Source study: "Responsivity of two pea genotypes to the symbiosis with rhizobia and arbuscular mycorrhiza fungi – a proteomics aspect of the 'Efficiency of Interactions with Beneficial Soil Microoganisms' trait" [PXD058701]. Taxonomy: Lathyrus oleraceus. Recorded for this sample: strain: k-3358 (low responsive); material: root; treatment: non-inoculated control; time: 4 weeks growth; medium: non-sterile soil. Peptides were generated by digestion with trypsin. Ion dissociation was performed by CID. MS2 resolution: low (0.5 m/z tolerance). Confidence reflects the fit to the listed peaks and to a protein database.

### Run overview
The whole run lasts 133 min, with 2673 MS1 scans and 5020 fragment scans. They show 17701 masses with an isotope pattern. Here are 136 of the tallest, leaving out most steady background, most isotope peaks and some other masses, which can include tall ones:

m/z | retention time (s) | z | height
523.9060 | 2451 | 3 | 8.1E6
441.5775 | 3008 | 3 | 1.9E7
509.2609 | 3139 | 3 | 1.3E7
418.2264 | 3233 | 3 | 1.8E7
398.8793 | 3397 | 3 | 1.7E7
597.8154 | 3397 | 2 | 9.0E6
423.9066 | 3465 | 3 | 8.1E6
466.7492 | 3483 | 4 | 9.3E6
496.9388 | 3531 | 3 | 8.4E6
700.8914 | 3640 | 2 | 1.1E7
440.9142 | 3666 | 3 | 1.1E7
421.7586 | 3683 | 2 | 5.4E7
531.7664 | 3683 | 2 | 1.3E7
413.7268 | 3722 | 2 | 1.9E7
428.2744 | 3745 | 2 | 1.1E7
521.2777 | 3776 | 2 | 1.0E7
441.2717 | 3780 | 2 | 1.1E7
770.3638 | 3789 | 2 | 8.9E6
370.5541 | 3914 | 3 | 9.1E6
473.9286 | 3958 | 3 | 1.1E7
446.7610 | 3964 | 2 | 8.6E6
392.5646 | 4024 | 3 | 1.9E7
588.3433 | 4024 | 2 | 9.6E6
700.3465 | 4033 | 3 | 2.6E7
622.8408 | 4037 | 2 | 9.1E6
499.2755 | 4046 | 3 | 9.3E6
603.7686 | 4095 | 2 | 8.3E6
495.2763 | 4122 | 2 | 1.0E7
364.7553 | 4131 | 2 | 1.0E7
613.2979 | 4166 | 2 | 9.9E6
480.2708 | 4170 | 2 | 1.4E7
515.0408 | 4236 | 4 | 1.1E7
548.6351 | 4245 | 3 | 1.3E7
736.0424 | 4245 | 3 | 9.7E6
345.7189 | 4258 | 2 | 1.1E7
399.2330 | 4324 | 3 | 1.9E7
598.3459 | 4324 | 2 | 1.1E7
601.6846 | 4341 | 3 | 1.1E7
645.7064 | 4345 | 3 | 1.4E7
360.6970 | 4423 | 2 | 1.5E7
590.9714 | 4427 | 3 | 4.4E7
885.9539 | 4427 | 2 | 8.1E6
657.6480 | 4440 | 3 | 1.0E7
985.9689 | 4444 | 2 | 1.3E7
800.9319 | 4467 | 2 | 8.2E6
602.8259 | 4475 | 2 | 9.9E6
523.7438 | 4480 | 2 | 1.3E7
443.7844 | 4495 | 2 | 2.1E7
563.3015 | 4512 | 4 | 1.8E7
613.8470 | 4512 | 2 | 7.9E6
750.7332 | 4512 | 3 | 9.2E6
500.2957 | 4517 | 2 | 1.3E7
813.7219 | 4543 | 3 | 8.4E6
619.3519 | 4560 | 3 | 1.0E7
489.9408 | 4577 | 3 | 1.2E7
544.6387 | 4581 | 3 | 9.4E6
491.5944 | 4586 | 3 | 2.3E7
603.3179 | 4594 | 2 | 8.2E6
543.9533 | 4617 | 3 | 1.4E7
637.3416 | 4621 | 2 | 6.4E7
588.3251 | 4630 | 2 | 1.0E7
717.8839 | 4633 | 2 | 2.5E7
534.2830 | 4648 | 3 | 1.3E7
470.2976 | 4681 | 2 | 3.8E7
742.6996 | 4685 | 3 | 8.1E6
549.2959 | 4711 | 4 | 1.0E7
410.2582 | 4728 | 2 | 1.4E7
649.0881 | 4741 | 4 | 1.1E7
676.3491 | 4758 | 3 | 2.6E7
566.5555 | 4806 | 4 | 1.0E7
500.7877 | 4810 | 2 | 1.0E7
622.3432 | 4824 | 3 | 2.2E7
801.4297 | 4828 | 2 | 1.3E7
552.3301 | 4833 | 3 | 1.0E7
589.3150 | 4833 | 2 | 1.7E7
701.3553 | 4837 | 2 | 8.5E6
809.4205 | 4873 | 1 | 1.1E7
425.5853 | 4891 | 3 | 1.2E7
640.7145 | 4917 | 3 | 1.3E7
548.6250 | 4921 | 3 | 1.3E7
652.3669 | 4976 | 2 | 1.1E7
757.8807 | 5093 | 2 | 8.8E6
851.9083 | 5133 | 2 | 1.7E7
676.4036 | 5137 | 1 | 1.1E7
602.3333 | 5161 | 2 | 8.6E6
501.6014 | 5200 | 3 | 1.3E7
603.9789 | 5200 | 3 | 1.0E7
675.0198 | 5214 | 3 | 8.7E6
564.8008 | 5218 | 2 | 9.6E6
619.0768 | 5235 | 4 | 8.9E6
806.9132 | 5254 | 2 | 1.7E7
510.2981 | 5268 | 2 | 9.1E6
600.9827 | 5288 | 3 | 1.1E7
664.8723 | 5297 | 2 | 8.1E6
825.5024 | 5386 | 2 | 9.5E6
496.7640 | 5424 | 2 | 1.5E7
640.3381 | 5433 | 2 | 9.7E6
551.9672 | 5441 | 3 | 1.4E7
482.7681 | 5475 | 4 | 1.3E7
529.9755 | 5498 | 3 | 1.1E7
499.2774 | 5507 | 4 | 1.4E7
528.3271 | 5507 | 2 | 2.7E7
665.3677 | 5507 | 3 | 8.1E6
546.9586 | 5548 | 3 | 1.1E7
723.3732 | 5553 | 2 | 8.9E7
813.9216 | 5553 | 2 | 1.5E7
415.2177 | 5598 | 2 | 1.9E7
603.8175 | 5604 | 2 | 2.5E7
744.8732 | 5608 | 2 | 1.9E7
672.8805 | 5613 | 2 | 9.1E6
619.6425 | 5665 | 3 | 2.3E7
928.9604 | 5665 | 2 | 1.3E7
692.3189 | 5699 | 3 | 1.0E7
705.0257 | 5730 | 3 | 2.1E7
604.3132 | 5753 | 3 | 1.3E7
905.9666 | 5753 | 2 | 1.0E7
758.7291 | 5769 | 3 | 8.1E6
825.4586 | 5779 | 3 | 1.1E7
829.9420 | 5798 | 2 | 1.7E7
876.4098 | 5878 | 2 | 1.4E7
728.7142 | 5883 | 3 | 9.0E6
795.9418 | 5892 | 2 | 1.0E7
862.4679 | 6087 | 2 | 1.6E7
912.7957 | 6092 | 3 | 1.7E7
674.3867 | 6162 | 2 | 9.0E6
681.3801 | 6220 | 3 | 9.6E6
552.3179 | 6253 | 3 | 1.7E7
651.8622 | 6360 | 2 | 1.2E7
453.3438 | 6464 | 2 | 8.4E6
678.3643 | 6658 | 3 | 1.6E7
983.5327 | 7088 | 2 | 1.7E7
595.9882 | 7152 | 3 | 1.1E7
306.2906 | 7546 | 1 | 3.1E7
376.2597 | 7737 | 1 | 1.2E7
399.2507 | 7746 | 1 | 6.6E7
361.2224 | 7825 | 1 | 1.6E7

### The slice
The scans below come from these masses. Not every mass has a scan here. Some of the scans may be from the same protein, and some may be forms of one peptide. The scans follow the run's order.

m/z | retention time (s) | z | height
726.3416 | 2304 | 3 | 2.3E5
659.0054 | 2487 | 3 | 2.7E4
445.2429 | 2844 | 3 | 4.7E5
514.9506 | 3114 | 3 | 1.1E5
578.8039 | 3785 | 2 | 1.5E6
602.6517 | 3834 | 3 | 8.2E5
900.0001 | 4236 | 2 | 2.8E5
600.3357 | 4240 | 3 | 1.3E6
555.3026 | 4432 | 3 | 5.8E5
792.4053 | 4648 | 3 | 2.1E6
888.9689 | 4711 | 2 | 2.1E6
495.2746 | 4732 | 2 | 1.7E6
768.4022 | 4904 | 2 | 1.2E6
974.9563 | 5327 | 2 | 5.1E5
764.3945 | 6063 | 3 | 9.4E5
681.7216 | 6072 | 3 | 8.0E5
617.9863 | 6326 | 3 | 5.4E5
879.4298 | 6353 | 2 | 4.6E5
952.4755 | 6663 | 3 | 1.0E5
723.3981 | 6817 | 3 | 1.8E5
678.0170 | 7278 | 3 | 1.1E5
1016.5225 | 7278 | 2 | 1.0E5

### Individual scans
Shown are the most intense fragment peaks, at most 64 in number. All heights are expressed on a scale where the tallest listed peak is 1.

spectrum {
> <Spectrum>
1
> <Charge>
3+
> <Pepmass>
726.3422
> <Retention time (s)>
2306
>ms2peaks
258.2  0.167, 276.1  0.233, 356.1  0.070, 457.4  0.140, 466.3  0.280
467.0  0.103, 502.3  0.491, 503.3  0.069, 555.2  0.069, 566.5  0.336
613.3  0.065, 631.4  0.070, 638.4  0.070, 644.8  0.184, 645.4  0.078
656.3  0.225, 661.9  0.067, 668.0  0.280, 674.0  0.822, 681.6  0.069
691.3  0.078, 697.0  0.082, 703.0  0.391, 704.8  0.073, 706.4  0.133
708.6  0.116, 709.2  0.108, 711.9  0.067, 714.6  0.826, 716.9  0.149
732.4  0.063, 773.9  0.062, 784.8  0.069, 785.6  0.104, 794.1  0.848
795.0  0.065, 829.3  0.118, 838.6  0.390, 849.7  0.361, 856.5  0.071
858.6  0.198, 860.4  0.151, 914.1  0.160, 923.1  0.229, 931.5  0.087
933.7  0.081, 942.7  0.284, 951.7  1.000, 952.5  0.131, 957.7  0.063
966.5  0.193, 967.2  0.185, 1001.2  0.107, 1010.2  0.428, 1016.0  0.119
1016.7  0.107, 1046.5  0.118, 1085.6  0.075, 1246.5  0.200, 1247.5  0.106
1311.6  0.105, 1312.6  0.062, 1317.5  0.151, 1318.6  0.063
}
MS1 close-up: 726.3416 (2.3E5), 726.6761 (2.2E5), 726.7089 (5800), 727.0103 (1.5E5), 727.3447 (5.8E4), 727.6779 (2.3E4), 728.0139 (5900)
Peak labels: 951.7 (b18^2+), 794.1 (y14^2+), 714.6 (b14-H2O^2+), 674.0 (y18^3+), 502.3 (y4), 1010.2 (y18^2+), 703.0 (y19^3+), 838.6 (b16^2+), 566.5 (y10^2+), 466.3 (y8^2+), 276.1 (y2), 923.1 (y16^2+), 1246.5 (b12), 858.6 (y15^2+), 966.5 (y17^2+), 644.8 (y17^3+), 258.2 (y2-H2O), 914.1 (y16-H2O^2+), 860.4 (y7), 1317.5 (b13), 1016.0 (b19^2+), 829.3 (b16-H2O^2+), 1046.5 (b10), 1247.5 (b12 isotope), 931.5 (y8), 503.3 (y4 isotope), 784.8 (y14-H2O^2+), 681.6 (y12^2+), 613.3 (y5-H2O), 732.4 (y6), 1318.6 (b13 isotope), 773.9 (b15^2+)
Matches:
1. ASSSEEPKTEAEAKTEPEEK (prob. 0.99)
Protein: Patellin-3 (KIW84_074695, A0A9D4VUV5)

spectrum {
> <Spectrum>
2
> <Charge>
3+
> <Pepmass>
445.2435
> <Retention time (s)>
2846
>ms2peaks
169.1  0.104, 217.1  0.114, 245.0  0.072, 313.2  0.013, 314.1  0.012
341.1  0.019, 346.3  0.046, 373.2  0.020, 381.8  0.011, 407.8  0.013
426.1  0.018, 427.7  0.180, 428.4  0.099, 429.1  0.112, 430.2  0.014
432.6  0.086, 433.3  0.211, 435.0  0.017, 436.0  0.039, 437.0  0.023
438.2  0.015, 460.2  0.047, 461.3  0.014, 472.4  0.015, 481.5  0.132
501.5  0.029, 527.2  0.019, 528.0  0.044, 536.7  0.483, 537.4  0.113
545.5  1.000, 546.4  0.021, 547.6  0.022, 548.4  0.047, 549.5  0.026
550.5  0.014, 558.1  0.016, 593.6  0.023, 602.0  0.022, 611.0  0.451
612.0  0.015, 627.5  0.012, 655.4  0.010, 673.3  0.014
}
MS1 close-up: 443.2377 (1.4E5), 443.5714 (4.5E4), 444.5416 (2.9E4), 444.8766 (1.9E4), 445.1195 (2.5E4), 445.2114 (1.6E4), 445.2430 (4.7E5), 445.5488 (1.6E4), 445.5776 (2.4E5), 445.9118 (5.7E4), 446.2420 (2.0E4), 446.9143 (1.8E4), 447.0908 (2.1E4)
Peak labels: 545.5 (y10^2+), 536.7 (y10-H2O^2+ or y10-NH3^2+), 611.0 (y11^2+), 481.5 (y9^2+), 217.1 (a2), 428.4 (b8-H2O^2+), 245.0 (b2), 548.4 (y5), 346.3 (y3), 602.0 (y11-H2O^2+)
Matches:
1. IMQAQTLSDAKK (prob. 0.99)
Protein: Endoplasmin homolog (KIW84_060072, A0A9D4VYL1)

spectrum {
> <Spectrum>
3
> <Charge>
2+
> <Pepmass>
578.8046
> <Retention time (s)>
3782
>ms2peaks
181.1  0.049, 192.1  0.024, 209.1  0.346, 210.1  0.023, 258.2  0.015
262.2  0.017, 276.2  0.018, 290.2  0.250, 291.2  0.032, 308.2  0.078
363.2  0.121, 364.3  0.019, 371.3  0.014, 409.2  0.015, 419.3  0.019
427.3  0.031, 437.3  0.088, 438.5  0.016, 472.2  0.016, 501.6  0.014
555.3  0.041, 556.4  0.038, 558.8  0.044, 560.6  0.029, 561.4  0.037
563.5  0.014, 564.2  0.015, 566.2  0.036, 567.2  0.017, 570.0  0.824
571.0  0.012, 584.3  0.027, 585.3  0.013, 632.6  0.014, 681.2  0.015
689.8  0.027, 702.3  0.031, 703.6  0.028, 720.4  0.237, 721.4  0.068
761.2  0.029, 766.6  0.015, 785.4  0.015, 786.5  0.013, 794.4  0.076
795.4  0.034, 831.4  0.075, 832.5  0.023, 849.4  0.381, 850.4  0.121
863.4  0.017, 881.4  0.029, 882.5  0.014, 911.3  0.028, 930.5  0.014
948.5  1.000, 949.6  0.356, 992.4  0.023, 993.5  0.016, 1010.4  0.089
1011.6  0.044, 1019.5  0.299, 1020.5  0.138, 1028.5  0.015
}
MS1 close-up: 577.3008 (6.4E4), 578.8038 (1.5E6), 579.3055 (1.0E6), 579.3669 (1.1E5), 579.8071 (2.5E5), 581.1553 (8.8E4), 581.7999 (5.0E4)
Peak labels: 948.5 (y8), 570.0 (p-H2O^2+), 849.4 (y7), 949.6 (y8 isotope), 209.1 (b2), 1019.5 (y9), 290.2 (b3-H2O), 720.4 (y6), 1020.5 (y9 isotope), 363.2 (y3), 850.4 (y7 isotope), 1010.4 (b9), 437.3 (b4), 308.2 (b3), 794.4 (b7), 831.4 (y7-H2O), 721.4 (y6 isotope), 181.1 (a2), 1011.6 (b9 isotope), 555.3 (y5-H2O), 566.2 (b5-H2O), 795.4 (b7 isotope), 702.3 (y6-H2O), 881.4 (b8), 584.3 (b5), 992.4 (b9-H2O), 364.3 (y3 isotope), 567.2 (b5-H2O isotope), 993.5 (b9-H2O isotope), 882.5 (b8 isotope), 585.3 (b5 isotope)
Matches:
1. HAVEFPISEK (prob. 0.99)
Protein: Patellin-3 (KIW84_074695, A0A9D4VUV5)

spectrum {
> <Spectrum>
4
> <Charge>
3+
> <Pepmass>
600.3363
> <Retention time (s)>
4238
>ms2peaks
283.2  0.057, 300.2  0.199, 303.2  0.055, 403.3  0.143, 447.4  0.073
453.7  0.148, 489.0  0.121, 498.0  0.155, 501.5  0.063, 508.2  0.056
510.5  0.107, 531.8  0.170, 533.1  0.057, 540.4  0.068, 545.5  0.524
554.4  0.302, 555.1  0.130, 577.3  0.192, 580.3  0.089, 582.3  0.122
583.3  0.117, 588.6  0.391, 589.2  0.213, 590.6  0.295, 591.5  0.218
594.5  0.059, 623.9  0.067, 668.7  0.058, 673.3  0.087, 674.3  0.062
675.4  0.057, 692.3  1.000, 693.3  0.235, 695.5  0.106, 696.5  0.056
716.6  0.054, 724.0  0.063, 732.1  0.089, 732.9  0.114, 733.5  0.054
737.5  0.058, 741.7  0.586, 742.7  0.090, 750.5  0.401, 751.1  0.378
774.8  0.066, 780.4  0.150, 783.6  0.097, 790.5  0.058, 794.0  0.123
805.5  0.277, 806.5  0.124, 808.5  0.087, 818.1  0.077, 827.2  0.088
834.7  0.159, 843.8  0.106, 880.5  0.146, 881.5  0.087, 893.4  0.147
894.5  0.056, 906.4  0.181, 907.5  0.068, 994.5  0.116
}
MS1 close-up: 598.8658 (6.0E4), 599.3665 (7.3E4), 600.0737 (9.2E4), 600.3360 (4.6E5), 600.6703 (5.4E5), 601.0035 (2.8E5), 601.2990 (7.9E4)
Peak labels: 692.3 (y6), 741.7 (y14-H2O^2+), 545.5 (b11-H2O^2+), 750.5 (y14^2+), 554.4 (b11^2+), 805.5 (y7), 693.3 (y6 isotope), 300.2 (b3), 577.3 (y5), 906.4 (y8), 498.0 (b10^2+), 780.4 (b8), 453.7 (y8^2+), 893.4 (b9), 403.3 (y7^2+), 806.5 (y7 isotope), 582.3 (b6), 489.0 (b10-H2O^2+), 994.5 (b10), 732.9 (b14^2+), 510.5 (y9^2+), 843.8 (y16^2+), 783.6 (b15^2+), 827.2 (b16^2+), 673.3 (y12^2+), 447.4 (b9^2+), 907.5 (y8 isotope), 724.0 (b14-H2O^2+), 594.5 (p-H2O^3+), 894.5 (b9 isotope)
Matches:
1. IGEPGKVVLTIDNQTSK (prob. 0.99)
Protein: Patellin-3 (KIW84_074695, A0A9D4VUV5)

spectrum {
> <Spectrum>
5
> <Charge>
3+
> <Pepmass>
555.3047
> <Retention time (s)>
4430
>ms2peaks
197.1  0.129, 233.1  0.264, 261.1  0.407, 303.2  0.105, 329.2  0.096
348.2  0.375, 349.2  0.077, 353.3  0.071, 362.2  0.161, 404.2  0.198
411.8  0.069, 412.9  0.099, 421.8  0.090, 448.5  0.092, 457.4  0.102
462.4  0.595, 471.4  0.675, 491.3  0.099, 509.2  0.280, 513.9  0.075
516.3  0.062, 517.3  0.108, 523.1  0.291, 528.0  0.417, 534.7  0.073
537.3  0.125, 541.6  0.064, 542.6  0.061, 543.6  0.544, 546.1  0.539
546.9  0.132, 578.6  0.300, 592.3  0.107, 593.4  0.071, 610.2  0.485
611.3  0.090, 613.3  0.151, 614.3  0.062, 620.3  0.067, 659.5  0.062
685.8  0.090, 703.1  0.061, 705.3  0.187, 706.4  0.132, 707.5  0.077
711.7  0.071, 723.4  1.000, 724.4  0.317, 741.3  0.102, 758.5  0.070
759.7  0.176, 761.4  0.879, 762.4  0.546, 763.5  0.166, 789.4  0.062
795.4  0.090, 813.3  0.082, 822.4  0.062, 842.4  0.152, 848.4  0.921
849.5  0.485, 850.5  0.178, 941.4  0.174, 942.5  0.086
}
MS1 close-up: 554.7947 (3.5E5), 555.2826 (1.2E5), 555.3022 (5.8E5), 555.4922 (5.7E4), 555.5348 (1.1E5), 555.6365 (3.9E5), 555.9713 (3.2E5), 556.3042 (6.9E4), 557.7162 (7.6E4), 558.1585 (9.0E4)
Peak labels: 723.4 (y6), 471.4 (b9^2+), 462.4 (y8^2+), 610.2 (y5), 528.0 (b10^2+), 724.4 (y6 isotope), 578.6 (b11^2+), 509.2 (y4), 705.3 (y6-H2O), 759.7 (b14^2+ or y14-H2O^2+), 941.4 (b9), 362.2 (y6^2+ or b7-H2O^2+), 842.4 (b8), 592.3 (y5-H2O), 741.3 (b7), 329.2 (b3), 421.8 (b8^2+), 611.3 (y5 isotope), 685.8 (b13^2+), 942.5 (b9 isotope), 711.7 (y13^2+), 411.8 (y7^2+), 822.4 (y7), 659.5 (y12-H2O^2+)
Matches:
1. KISPADETVITNTFK (prob. 0.99)
Protein: Patellin-3 (KIW84_074695, A0A9D4VUV5)

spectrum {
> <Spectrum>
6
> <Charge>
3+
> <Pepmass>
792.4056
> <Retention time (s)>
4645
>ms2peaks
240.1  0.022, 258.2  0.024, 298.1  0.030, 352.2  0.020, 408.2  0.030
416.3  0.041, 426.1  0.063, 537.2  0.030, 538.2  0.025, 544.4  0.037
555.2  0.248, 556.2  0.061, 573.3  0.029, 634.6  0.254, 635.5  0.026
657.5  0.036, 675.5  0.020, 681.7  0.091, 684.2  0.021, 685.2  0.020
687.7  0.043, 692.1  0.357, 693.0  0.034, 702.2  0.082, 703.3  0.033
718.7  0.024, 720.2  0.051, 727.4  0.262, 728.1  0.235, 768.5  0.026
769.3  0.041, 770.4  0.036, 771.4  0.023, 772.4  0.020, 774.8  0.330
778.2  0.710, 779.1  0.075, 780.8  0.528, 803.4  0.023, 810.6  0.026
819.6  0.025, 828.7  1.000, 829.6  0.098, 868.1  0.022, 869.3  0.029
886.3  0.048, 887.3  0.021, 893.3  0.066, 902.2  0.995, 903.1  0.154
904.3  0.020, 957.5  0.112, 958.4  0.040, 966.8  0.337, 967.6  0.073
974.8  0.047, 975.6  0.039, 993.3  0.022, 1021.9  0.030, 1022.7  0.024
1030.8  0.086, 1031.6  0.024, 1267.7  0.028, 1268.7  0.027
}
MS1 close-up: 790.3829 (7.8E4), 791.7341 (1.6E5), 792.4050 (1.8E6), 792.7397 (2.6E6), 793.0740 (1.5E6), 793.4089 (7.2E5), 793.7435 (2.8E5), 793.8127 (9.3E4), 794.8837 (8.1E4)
Peak labels: 828.7 (y16^2+), 902.2 (y17^2+), 778.2 (y15^2+), 692.1 (y13^2+), 966.8 (y18^2+), 727.4 (y14^2+), 634.6 (y12^2+), 555.2 (b5-H2O), 957.5 (y18-H2O^2+), 1030.8 (y19^2+), 702.2 (b6-H2O), 426.1 (b4-H2O), 720.2 (b6), 416.3 (y4), 544.4 (y5), 657.5 (y6), 298.1 (b3-H2O), 573.3 (b5), 1267.7 (y12), 1268.7 (y12 isotope), 993.3 (b9), 904.3 (b8-H2O)
Matches:
1. EGEQEFTTADPATEVIIKPATK (prob. 0.99)
Protein: Patellin-3 (KIW84_074695, A0A9D4VUV5)

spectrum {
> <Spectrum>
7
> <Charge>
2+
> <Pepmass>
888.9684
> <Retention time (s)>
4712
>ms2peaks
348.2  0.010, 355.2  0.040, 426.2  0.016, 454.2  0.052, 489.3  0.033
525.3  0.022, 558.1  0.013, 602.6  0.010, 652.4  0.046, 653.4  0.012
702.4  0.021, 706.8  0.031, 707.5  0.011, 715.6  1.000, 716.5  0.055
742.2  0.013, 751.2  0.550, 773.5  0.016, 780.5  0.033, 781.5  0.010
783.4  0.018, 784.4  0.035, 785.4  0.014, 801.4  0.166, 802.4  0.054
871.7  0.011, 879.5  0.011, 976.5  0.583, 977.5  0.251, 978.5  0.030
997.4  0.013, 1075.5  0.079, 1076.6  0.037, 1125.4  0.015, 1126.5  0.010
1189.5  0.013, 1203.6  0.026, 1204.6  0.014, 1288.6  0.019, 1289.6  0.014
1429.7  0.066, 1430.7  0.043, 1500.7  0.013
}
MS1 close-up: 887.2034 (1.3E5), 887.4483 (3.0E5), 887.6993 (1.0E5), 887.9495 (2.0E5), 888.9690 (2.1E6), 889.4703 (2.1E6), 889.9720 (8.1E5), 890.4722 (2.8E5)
Peak labels: 715.6 (y13^2+), 976.5 (y9), 751.2 (y14^2+), 977.5 (y9 isotope), 801.4 (b7), 1075.5 (y10), 1429.7 (y13), 802.4 (b7 isotope), 652.4 (y6), 1430.7 (y13 isotope), 1076.6 (y10 isotope), 784.4 (b7-NH3), 489.3 (y5), 780.5 (y7), 1203.6 (y11), 702.4 (b6), 785.4 (b7-NH3 isotope), 1204.6 (y11 isotope), 653.4 (y6 isotope), 781.5 (y7 isotope)
Matches:
1. YIAPEQVPVQYGGLSR (prob. 0.99)
Protein: Patellin-3 (KIW84_074695, A0A9D4VUV5)

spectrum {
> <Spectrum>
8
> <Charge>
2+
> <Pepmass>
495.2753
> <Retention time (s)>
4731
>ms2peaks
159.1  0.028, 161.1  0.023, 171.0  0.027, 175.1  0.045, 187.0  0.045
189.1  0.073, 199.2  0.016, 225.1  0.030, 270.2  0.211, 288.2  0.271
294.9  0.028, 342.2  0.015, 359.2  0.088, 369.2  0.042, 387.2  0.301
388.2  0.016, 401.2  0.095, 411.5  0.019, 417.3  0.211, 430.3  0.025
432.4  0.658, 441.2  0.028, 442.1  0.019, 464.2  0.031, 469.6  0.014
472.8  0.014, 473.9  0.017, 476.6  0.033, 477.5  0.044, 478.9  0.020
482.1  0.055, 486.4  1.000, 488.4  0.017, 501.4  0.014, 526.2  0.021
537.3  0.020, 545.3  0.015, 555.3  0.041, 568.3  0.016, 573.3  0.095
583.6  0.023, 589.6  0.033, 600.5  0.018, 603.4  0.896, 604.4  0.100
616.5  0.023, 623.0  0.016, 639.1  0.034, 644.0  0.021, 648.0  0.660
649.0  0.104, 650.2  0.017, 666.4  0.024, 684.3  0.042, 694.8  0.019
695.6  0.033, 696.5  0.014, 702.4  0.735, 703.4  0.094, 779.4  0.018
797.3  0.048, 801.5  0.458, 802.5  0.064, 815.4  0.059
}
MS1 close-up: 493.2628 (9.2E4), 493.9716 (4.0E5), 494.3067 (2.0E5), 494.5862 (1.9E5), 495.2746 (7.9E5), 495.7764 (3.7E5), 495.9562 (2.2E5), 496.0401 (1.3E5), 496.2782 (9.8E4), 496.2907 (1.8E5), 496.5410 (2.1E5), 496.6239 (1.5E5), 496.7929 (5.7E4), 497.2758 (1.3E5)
Peak labels: 486.4 (p-H2O^2+), 603.4 (y4), 702.4 (y5), 801.5 (y6), 387.2 (b4), 288.2 (b3 or y2), 270.2 (b3-H2O or y2-H2O), 417.3 (y3), 604.4 (y4 isotope), 401.2 (y6^2+), 573.3 (b5), 703.4 (y5 isotope), 359.2 (a4), 189.1 (b2), 802.5 (y6 isotope), 815.4 (b7), 175.1 (y1), 369.2 (b4-H2O), 555.3 (b5-H2O), 159.1 (immonium W), 171.0 (b2-H2O), 161.1 (a2), 388.2 (b4 isotope)
Matches:
1. STVVWEIR (prob. 0.99)
Protein: Patellin-3 (KIW84_074695, A0A9D4VUV5)

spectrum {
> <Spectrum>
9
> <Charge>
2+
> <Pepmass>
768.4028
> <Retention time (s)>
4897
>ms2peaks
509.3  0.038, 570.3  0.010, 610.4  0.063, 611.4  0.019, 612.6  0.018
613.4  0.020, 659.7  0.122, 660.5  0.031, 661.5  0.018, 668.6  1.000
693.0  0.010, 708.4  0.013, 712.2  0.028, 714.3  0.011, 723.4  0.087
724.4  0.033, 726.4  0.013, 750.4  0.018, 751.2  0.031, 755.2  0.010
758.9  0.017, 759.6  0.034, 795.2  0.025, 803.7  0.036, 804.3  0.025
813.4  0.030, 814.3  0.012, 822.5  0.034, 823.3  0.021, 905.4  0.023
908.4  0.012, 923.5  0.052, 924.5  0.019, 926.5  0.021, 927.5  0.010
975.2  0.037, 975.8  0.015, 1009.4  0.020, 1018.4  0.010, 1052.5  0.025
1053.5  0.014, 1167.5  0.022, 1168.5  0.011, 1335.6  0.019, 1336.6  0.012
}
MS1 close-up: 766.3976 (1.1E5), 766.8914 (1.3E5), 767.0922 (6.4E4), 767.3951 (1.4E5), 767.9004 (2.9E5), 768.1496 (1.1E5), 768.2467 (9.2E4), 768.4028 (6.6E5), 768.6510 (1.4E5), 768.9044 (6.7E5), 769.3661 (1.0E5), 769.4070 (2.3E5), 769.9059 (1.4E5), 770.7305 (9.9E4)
Against scan 5, this peptide measures about 128.10 Da lighter. Shared peaks include scan 5's y4, y5, y6 and y7. Moved by the same mass: that scan's b7 to 613.4 (b6 here), b9 to 813.4 (b8 here).
Peak labels: 668.6 (y12^2+), 659.7 (y12-H2O^2+), 723.4 (y6), 610.4 (y5), 923.5 (y8), 509.3 (y4), 822.5 (y7), 759.6 (p-H2O^2+), 724.4 (y6 isotope), 813.4 (b8), 1052.5 (y9), 1167.5 (y10), 926.5 (b9), 823.3 (y7 isotope), 1009.4 (b10-H2O), 613.4 (b6), 611.4 (y5 isotope), 924.5 (y8 isotope), 1053.5 (y9 isotope), 814.3 (b8 isotope), 1168.5 (y10 isotope), 927.5 (b9 isotope)
Matches:
1. ISPADETVITNTFK (prob. 0.99)
Protein: Patellin-3 (KIW84_074695, A0A9D4VUV5)

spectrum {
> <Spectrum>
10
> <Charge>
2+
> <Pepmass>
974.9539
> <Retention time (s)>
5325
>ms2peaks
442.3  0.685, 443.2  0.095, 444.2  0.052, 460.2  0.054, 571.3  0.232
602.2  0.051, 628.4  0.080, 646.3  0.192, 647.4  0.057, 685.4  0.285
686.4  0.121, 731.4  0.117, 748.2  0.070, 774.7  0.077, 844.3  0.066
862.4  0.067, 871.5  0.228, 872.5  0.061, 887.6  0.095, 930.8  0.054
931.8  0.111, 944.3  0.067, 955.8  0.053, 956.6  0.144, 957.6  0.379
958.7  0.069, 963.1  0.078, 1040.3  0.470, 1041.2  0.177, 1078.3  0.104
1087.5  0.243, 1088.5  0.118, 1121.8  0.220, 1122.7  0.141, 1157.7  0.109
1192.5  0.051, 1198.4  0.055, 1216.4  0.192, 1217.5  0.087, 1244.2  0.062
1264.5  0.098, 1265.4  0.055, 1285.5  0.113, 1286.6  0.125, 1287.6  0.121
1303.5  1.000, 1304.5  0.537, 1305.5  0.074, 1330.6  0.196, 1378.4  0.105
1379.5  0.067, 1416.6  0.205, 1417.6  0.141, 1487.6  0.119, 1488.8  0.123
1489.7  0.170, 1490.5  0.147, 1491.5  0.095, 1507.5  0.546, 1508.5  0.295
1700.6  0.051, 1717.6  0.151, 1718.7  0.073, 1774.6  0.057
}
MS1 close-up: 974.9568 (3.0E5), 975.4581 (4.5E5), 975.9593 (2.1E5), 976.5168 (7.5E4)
Peak labels: 1303.5 (y11), 442.3 (y4), 1507.5 (b14), 1304.5 (y11 isotope), 1508.5 (b14 isotope), 685.4 (y6), 1087.5 (y9), 571.3 (y5), 871.5 (y7), 1416.6 (y12), 646.3 (b7), 1216.4 (y10), 1717.6 (b16), 1417.6 (y12 isotope), 1488.8 (y13 isotope), 686.4 (y6 isotope), 1487.6 (y13), 1088.5 (y9 isotope), 1285.5 (y11-H2O), 1378.4 (b13), 1078.3 (b11), 1264.5 (b12), 443.2 (y4 isotope), 1217.5 (y10 isotope), 628.4 (b7-H2O), 1718.7 (b16 isotope), 1379.5 (b13 isotope), 862.4 (b9), 844.3 (b9-H2O), 872.5 (y7 isotope), 647.4 (b7 isotope), 1774.6 (b17), 1265.4 (b12 isotope), 1198.4 (y10-H2O), 1700.6 (b16-NH3)
Matches:
1. ADGAFAISEDTWNEPIGR (prob. 0.99)
Protein: Endoplasmin homolog (KIW84_060072, A0A9D4VYL1)

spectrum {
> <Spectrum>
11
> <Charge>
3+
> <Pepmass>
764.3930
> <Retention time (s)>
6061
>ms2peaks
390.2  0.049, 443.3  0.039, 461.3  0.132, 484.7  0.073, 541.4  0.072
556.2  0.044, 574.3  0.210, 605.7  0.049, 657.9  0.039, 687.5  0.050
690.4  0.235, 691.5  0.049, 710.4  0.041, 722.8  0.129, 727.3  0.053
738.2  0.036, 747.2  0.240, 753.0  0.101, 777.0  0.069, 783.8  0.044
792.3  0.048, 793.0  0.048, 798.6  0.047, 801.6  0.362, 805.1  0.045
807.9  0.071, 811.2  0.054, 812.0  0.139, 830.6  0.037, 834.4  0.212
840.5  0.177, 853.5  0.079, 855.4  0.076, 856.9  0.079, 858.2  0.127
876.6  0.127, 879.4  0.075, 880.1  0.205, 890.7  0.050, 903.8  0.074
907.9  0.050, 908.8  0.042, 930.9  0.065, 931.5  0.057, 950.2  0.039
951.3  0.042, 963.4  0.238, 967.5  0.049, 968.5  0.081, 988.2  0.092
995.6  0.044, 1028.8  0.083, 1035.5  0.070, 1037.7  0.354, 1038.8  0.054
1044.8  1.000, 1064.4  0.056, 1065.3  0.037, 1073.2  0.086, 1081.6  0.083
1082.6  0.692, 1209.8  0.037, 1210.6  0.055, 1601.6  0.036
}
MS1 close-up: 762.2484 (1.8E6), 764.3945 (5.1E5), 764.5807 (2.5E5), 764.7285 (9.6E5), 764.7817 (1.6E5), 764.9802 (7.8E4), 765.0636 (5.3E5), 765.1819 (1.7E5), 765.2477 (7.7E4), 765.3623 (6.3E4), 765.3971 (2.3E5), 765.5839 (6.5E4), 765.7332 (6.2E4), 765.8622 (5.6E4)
Peak labels: 1082.6 (y9), 801.6 (b14^2+), 1037.7 (b18^2+), 690.4 (y6), 988.2 (b17^2+), 1073.2 (b19^2+ or y19-H2O^2+), 1081.6 (b10), 968.5 (b9), 853.5 (y7), 855.4 (b8), 541.4 (b10^2+), 1210.6 (y10), 727.3 (b7), 967.5 (y8), 691.5 (y6 isotope), 1209.8 (b11)
Matches:
1. QATNQALQLLQDNYPEFVAK (prob. 0.90)
Protein: Patellin-3 (KIW84_074695, A0A9D4VUV5)

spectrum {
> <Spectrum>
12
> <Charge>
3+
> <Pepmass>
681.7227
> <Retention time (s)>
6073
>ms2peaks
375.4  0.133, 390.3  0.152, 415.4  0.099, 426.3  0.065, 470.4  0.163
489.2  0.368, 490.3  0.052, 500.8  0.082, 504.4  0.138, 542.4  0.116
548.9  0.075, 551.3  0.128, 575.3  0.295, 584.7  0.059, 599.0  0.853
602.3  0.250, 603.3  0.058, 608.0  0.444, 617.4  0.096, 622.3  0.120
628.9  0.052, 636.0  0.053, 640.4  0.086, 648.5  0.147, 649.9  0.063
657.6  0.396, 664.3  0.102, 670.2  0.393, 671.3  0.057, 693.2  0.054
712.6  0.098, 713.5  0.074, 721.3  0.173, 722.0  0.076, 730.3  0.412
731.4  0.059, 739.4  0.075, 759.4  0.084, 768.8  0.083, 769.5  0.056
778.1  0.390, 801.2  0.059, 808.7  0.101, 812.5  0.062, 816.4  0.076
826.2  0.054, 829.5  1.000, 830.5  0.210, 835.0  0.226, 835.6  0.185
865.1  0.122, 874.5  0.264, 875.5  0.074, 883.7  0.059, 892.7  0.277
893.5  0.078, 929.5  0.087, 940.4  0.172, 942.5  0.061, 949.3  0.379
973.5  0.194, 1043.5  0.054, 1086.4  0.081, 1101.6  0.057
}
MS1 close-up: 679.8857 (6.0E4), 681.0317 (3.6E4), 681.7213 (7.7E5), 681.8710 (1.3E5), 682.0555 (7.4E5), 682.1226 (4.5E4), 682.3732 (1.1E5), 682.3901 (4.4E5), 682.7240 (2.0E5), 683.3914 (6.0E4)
Peak labels: 829.5 (y7), 599.0 (b12-H2O^2+), 608.0 (b12^2+), 730.3 (y6), 657.6 (b13^2+), 778.1 (b15^2+), 949.3 (b18^2+), 489.2 (y4), 575.3 (b5), 892.7 (b17^2+ or y17-H2O^2+), 602.3 (y5), 835.0 (b16^2+ or y16-H2O^2+), 830.5 (y7 isotope), 721.3 (b14^2+), 648.5 (b13-H2O^2+), 504.4 (b4), 375.4 (y3), 551.3 (b11^2+), 542.4 (b11-H2O^2+), 415.4 (y7^2+), 712.6 (b14-H2O^2+), 929.5 (b9), 759.4 (b7), 500.8 (b10^2+), 816.4 (b8), 548.9 (y10-H2O^2+), 942.5 (y8), 603.3 (y5 isotope), 1101.6 (b11), 1043.5 (y9), 490.3 (y4 isotope)
Matches:
1. KLDFAPSGIATIVQINDLK (prob. 0.99)
Protein: Patellin-3 (KIW84_074695, A0A9D4VUV5)

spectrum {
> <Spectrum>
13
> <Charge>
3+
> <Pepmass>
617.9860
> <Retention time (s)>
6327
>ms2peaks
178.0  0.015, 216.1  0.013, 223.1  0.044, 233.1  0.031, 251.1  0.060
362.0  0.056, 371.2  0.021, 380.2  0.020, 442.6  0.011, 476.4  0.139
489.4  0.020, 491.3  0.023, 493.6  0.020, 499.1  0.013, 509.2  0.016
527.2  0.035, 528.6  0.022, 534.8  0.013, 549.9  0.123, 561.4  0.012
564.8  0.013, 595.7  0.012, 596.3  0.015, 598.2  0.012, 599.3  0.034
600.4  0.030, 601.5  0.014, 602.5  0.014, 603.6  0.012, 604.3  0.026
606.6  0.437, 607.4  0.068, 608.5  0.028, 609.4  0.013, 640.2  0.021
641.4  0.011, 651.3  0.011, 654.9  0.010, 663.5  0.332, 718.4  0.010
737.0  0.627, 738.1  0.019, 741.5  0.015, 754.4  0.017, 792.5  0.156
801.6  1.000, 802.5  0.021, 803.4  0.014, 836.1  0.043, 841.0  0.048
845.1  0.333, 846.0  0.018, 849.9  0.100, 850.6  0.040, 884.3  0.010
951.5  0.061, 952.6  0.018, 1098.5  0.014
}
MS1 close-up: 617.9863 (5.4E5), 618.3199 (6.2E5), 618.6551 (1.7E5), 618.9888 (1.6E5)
Peak labels: 801.6 (y13^2+), 737.0 (y12^2+), 606.6 (y10^2+), 845.1 (y14^2+), 663.5 (y11^2+), 792.5 (y13-H2O^2+), 476.4 (y8^2+), 549.9 (y9^2+), 951.5 (y8), 251.1 (b2), 223.1 (a2), 836.1 (y14-H2O^2+), 527.2 (b4), 233.1 (b2-H2O), 604.3 (y5), 491.3 (y4), 640.2 (b5), 371.2 (y6^2+), 380.2 (b3), 952.6 (y8 isotope)
Matches:
1. YSEFINFPIHIWASK (prob. 0.99)
Protein: Endoplasmin homolog (KIW84_060072, A0A9D4VYL1)

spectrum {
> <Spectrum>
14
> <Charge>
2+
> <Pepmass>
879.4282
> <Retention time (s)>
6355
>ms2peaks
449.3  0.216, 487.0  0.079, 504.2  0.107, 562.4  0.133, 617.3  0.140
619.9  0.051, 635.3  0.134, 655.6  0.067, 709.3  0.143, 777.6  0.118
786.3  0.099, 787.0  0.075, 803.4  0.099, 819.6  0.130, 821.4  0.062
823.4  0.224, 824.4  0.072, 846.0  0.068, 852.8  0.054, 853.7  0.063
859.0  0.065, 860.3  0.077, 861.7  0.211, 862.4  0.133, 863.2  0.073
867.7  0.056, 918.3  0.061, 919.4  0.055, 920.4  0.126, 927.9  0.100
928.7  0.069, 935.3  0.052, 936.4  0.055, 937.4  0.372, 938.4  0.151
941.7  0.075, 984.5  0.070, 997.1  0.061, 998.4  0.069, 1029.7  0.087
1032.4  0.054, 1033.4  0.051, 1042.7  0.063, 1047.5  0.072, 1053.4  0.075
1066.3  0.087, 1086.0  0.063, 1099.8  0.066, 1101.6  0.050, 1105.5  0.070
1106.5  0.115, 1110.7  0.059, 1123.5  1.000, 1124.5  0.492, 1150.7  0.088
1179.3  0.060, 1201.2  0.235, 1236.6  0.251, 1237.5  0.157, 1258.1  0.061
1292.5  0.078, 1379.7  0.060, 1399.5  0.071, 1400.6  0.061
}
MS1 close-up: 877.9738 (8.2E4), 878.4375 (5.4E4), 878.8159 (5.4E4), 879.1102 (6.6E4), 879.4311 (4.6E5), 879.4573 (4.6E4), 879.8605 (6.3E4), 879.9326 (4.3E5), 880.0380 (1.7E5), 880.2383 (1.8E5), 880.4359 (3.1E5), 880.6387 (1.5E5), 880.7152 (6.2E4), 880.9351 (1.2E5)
Peak labels: 1123.5 (y10), 1124.5 (y10 isotope), 937.4 (y9), 1236.6 (y11), 823.4 (y8), 449.3 (y5), 1237.5 (y11 isotope), 938.4 (y9 isotope), 709.3 (y7), 617.3 (b6-H2O), 635.3 (b6), 562.4 (y6 or y10^2+), 920.4 (y9-NH3), 1106.5 (y10-NH3), 504.2 (b5-H2O), 803.4 (b7-H2O), 786.3 (y14^2+), 1292.5 (b11-NH3), 824.4 (y8 isotope), 1105.5 (y10-H2O), 821.4 (b7), 918.3 (b8-NH3), 1032.4 (b9-NH3), 935.3 (b8)
Matches:
1. SVGDYIWNNFLGGTSK (prob. 0.99)
Protein: Acidic endochitinase (KIW84_030213, A0A9D5ATL4)

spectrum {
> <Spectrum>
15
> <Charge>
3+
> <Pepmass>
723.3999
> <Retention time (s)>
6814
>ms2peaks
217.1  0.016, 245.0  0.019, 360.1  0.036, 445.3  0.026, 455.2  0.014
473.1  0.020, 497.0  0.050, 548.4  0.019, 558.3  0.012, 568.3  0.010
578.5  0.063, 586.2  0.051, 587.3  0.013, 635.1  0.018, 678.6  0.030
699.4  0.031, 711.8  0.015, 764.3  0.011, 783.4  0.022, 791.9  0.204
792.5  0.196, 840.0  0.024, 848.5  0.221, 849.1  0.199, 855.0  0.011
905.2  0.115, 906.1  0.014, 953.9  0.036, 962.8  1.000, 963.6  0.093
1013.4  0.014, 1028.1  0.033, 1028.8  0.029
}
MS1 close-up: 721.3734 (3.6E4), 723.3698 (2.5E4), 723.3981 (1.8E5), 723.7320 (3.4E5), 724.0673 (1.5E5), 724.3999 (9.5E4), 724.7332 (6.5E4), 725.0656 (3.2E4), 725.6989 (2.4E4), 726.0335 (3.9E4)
Peak labels: 962.8 (y16^2+), 848.5 (y14^2+), 791.9 (y13^2+), 905.2 (y15^2+), 578.5 (y9^2+), 586.2 (b5), 497.0 (y8^2+), 360.1 (b3), 1028.1 (y17^2+), 699.4 (b6), 678.6 (y11^2+), 445.3 (a4), 473.1 (b4), 245.0 (b2), 587.3 (b5 isotope)
Matches:
1. LMDILINSLYSNKDIFLR (prob. 0.99)
Protein: Endoplasmin homolog (KIW84_060072, A0A9D4VYL1)

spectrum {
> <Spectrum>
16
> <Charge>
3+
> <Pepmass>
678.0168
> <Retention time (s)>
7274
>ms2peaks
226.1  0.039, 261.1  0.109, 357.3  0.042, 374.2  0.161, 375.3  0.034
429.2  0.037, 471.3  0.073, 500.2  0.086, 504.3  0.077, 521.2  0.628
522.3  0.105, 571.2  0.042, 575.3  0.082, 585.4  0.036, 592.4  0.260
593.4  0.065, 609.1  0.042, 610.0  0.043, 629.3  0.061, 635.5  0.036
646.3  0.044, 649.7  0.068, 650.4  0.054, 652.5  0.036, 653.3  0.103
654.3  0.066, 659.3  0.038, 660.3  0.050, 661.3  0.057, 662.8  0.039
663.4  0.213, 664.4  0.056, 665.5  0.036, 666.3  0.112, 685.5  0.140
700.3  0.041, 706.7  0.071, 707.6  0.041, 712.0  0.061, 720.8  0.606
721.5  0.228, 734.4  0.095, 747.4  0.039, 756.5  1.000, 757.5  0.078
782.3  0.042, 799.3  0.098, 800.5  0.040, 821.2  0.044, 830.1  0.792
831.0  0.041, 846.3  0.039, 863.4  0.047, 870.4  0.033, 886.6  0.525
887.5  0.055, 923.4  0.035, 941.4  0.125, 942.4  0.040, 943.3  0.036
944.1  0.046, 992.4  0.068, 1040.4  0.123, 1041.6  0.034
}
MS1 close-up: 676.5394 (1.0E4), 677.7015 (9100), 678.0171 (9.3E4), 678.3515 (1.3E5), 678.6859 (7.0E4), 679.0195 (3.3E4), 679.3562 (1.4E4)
Peak labels: 756.5 (b16^2+), 830.1 (b17^2+), 521.2 (y4), 720.8 (b15^2+), 886.6 (b18^2+), 592.4 (y5), 663.4 (y6), 374.2 (y3), 685.5 (b14^2+), 941.4 (b10), 1040.4 (b11), 261.1 (y2), 522.3 (y4 isotope), 653.3 (b7-NH3), 799.3 (b8), 734.4 (y7), 500.2 (b5), 575.3 (y5-NH3), 471.3 (b10^2+), 992.4 (y9), 593.4 (y5 isotope), 664.4 (y6 isotope), 863.4 (y8), 646.3 (y6-NH3), 942.4 (b10 isotope), 429.2 (b4), 375.3 (y3 isotope), 1041.6 (b11 isotope), 870.4 (b9)
Matches:
1. VSNQAGLEAAVEEAAAFLNK (prob. 0.99)
Protein: Pyruvate decarboxylase 1 (PDC1, P51850)

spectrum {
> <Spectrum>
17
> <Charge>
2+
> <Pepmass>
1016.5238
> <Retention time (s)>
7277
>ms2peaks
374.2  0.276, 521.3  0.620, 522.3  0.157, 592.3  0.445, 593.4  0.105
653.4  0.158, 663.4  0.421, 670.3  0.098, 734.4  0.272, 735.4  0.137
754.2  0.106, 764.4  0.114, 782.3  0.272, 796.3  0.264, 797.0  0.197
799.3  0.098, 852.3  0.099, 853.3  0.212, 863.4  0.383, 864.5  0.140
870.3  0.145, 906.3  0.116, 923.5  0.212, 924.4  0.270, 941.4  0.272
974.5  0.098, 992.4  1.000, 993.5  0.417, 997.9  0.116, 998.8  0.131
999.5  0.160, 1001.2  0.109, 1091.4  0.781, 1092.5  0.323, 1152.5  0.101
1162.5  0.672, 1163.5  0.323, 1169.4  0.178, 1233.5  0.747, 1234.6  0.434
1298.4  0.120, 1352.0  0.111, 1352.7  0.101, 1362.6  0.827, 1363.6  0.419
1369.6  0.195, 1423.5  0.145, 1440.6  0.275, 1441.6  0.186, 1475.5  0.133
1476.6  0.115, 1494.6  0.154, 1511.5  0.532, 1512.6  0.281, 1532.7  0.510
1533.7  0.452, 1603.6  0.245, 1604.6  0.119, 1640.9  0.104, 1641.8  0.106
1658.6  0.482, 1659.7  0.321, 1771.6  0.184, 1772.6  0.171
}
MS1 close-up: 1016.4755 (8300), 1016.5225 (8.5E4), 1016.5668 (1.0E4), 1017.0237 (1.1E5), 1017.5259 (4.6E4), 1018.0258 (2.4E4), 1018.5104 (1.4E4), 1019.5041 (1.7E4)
Same neutral mass as scan 16, at another charge and at about the same time. Shared peaks include that scan's b10, y3, y4, y5, y6, y7, y8 and y9.
Peak labels: 992.4 (y9), 1362.6 (y13), 1091.4 (y10), 1233.5 (y12), 1162.5 (y11), 521.3 (y4), 1511.5 (b16), 1532.7 (y15), 1658.6 (b17), 1533.7 (y15 isotope), 592.3 (y5), 1234.6 (y12 isotope), 663.4 (y6), 1363.6 (y13 isotope), 993.5 (y9 isotope), 863.4 (y8), 1092.5 (y10 isotope), 1163.5 (y11 isotope), 1659.7 (b17 isotope), 1512.6 (b16 isotope), 374.2 (y3), 1440.6 (b15), 734.4 (y7), 941.4 (b10), 782.3 (b8-NH3), 924.4 (b10-NH3), 1603.6 (y16), 853.3 (b9-NH3), 923.5 (y18^2+ or b10-H2O), 1369.6 (b14), 1441.6 (b15 isotope), 1771.6 (b18), 1169.4 (b12), 1772.6 (b18 isotope), 653.4 (b7-NH3), 522.3 (y4 isotope), 1494.6 (b16-NH3), 870.3 (b9), 1423.5 (b15-NH3), 864.5 (y8 isotope), 735.4 (y7 isotope), 1475.5 (y14), 1298.4 (b13), 1604.6 (y16 isotope), 1476.6 (y14 isotope), 593.4 (y5 isotope), 1152.5 (b12-NH3), 852.3 (b9-H2O), 799.3 (b8), 974.5 (y9-H2O), 670.3 (b7)
Matches:
1. VSNQAGLEAAVEEAAAFLNK (prob. 0.99)
Protein: Pyruvate decarboxylase 1 (PDC1, P51850)

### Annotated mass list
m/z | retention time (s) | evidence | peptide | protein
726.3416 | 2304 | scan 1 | ASSSEEPKTEAEAKTEPEEK | Patellin-3 (A0A9D4VUV5)
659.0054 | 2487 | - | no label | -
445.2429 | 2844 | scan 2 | IMQAQTLSDAKK | Endoplasmin homolog (A0A9D4VYL1)
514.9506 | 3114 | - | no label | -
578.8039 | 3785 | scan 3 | HAVEFPISEK | Patellin-3 (A0A9D4VUV5)
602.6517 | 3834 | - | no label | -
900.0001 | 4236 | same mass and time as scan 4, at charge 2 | IGEPGKVVLTIDNQTSK | Patellin-3 (A0A9D4VUV5)
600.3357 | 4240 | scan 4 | IGEPGKVVLTIDNQTSK | Patellin-3 (A0A9D4VUV5)
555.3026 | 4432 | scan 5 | KISPADETVITNTFK | Patellin-3 (A0A9D4VUV5)
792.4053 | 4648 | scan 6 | EGEQEFTTADPATEVIIKPATK | Patellin-3 (A0A9D4VUV5)
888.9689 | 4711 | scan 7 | YIAPEQVPVQYGGLSR | Patellin-3 (A0A9D4VUV5)
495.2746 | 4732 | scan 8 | STVVWEIR | Patellin-3 (A0A9D4VUV5)
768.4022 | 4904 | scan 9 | ISPADETVITNTFK | Patellin-3 (A0A9D4VUV5)
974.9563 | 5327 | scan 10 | ADGAFAISEDTWNEPIGR | Endoplasmin homolog (A0A9D4VYL1)
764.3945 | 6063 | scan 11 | QATNQALQLLQDNYPEFVAK | Patellin-3 (A0A9D4VUV5)
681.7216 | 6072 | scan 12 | KLDFAPSGIATIVQINDLK | Patellin-3 (A0A9D4VUV5)
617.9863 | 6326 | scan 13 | YSEFINFPIHIWASK | Endoplasmin homolog (A0A9D4VYL1)
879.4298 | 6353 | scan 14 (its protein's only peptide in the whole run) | SVGDYIWNNFLGGTSK | Acidic endochitinase (A0A9D5ATL4) (rests on one peptide)
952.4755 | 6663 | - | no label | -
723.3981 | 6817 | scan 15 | LMDILINSLYSNKDIFLR | Endoplasmin homolog (A0A9D4VYL1)
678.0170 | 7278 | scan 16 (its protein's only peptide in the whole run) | VSNQAGLEAAVEEAAAFLNK | PDC1 (rests on one peptide)
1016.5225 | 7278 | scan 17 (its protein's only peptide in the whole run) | VSNQAGLEAAVEEAAAFLNK | PDC1 (rests on one peptide)

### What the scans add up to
- Scans 1, 3, 4, 5, 6, 7, 8, 9, 11 and 12: 10 peptides of Patellin-3 (KIW84_074695, A0A9D4VUV5). These scans cover residues 183-202, 383-401, 413-432, 476-531 and 560-591 of its 606 residues.
- Scans 2, 10, 13 and 15: 4 peptides of Endoplasmin homolog (KIW84_060072, A0A9D4VYL1). These scans cover residues 90-107, 229-246, 274-288 and 689-700 of its 817 residues.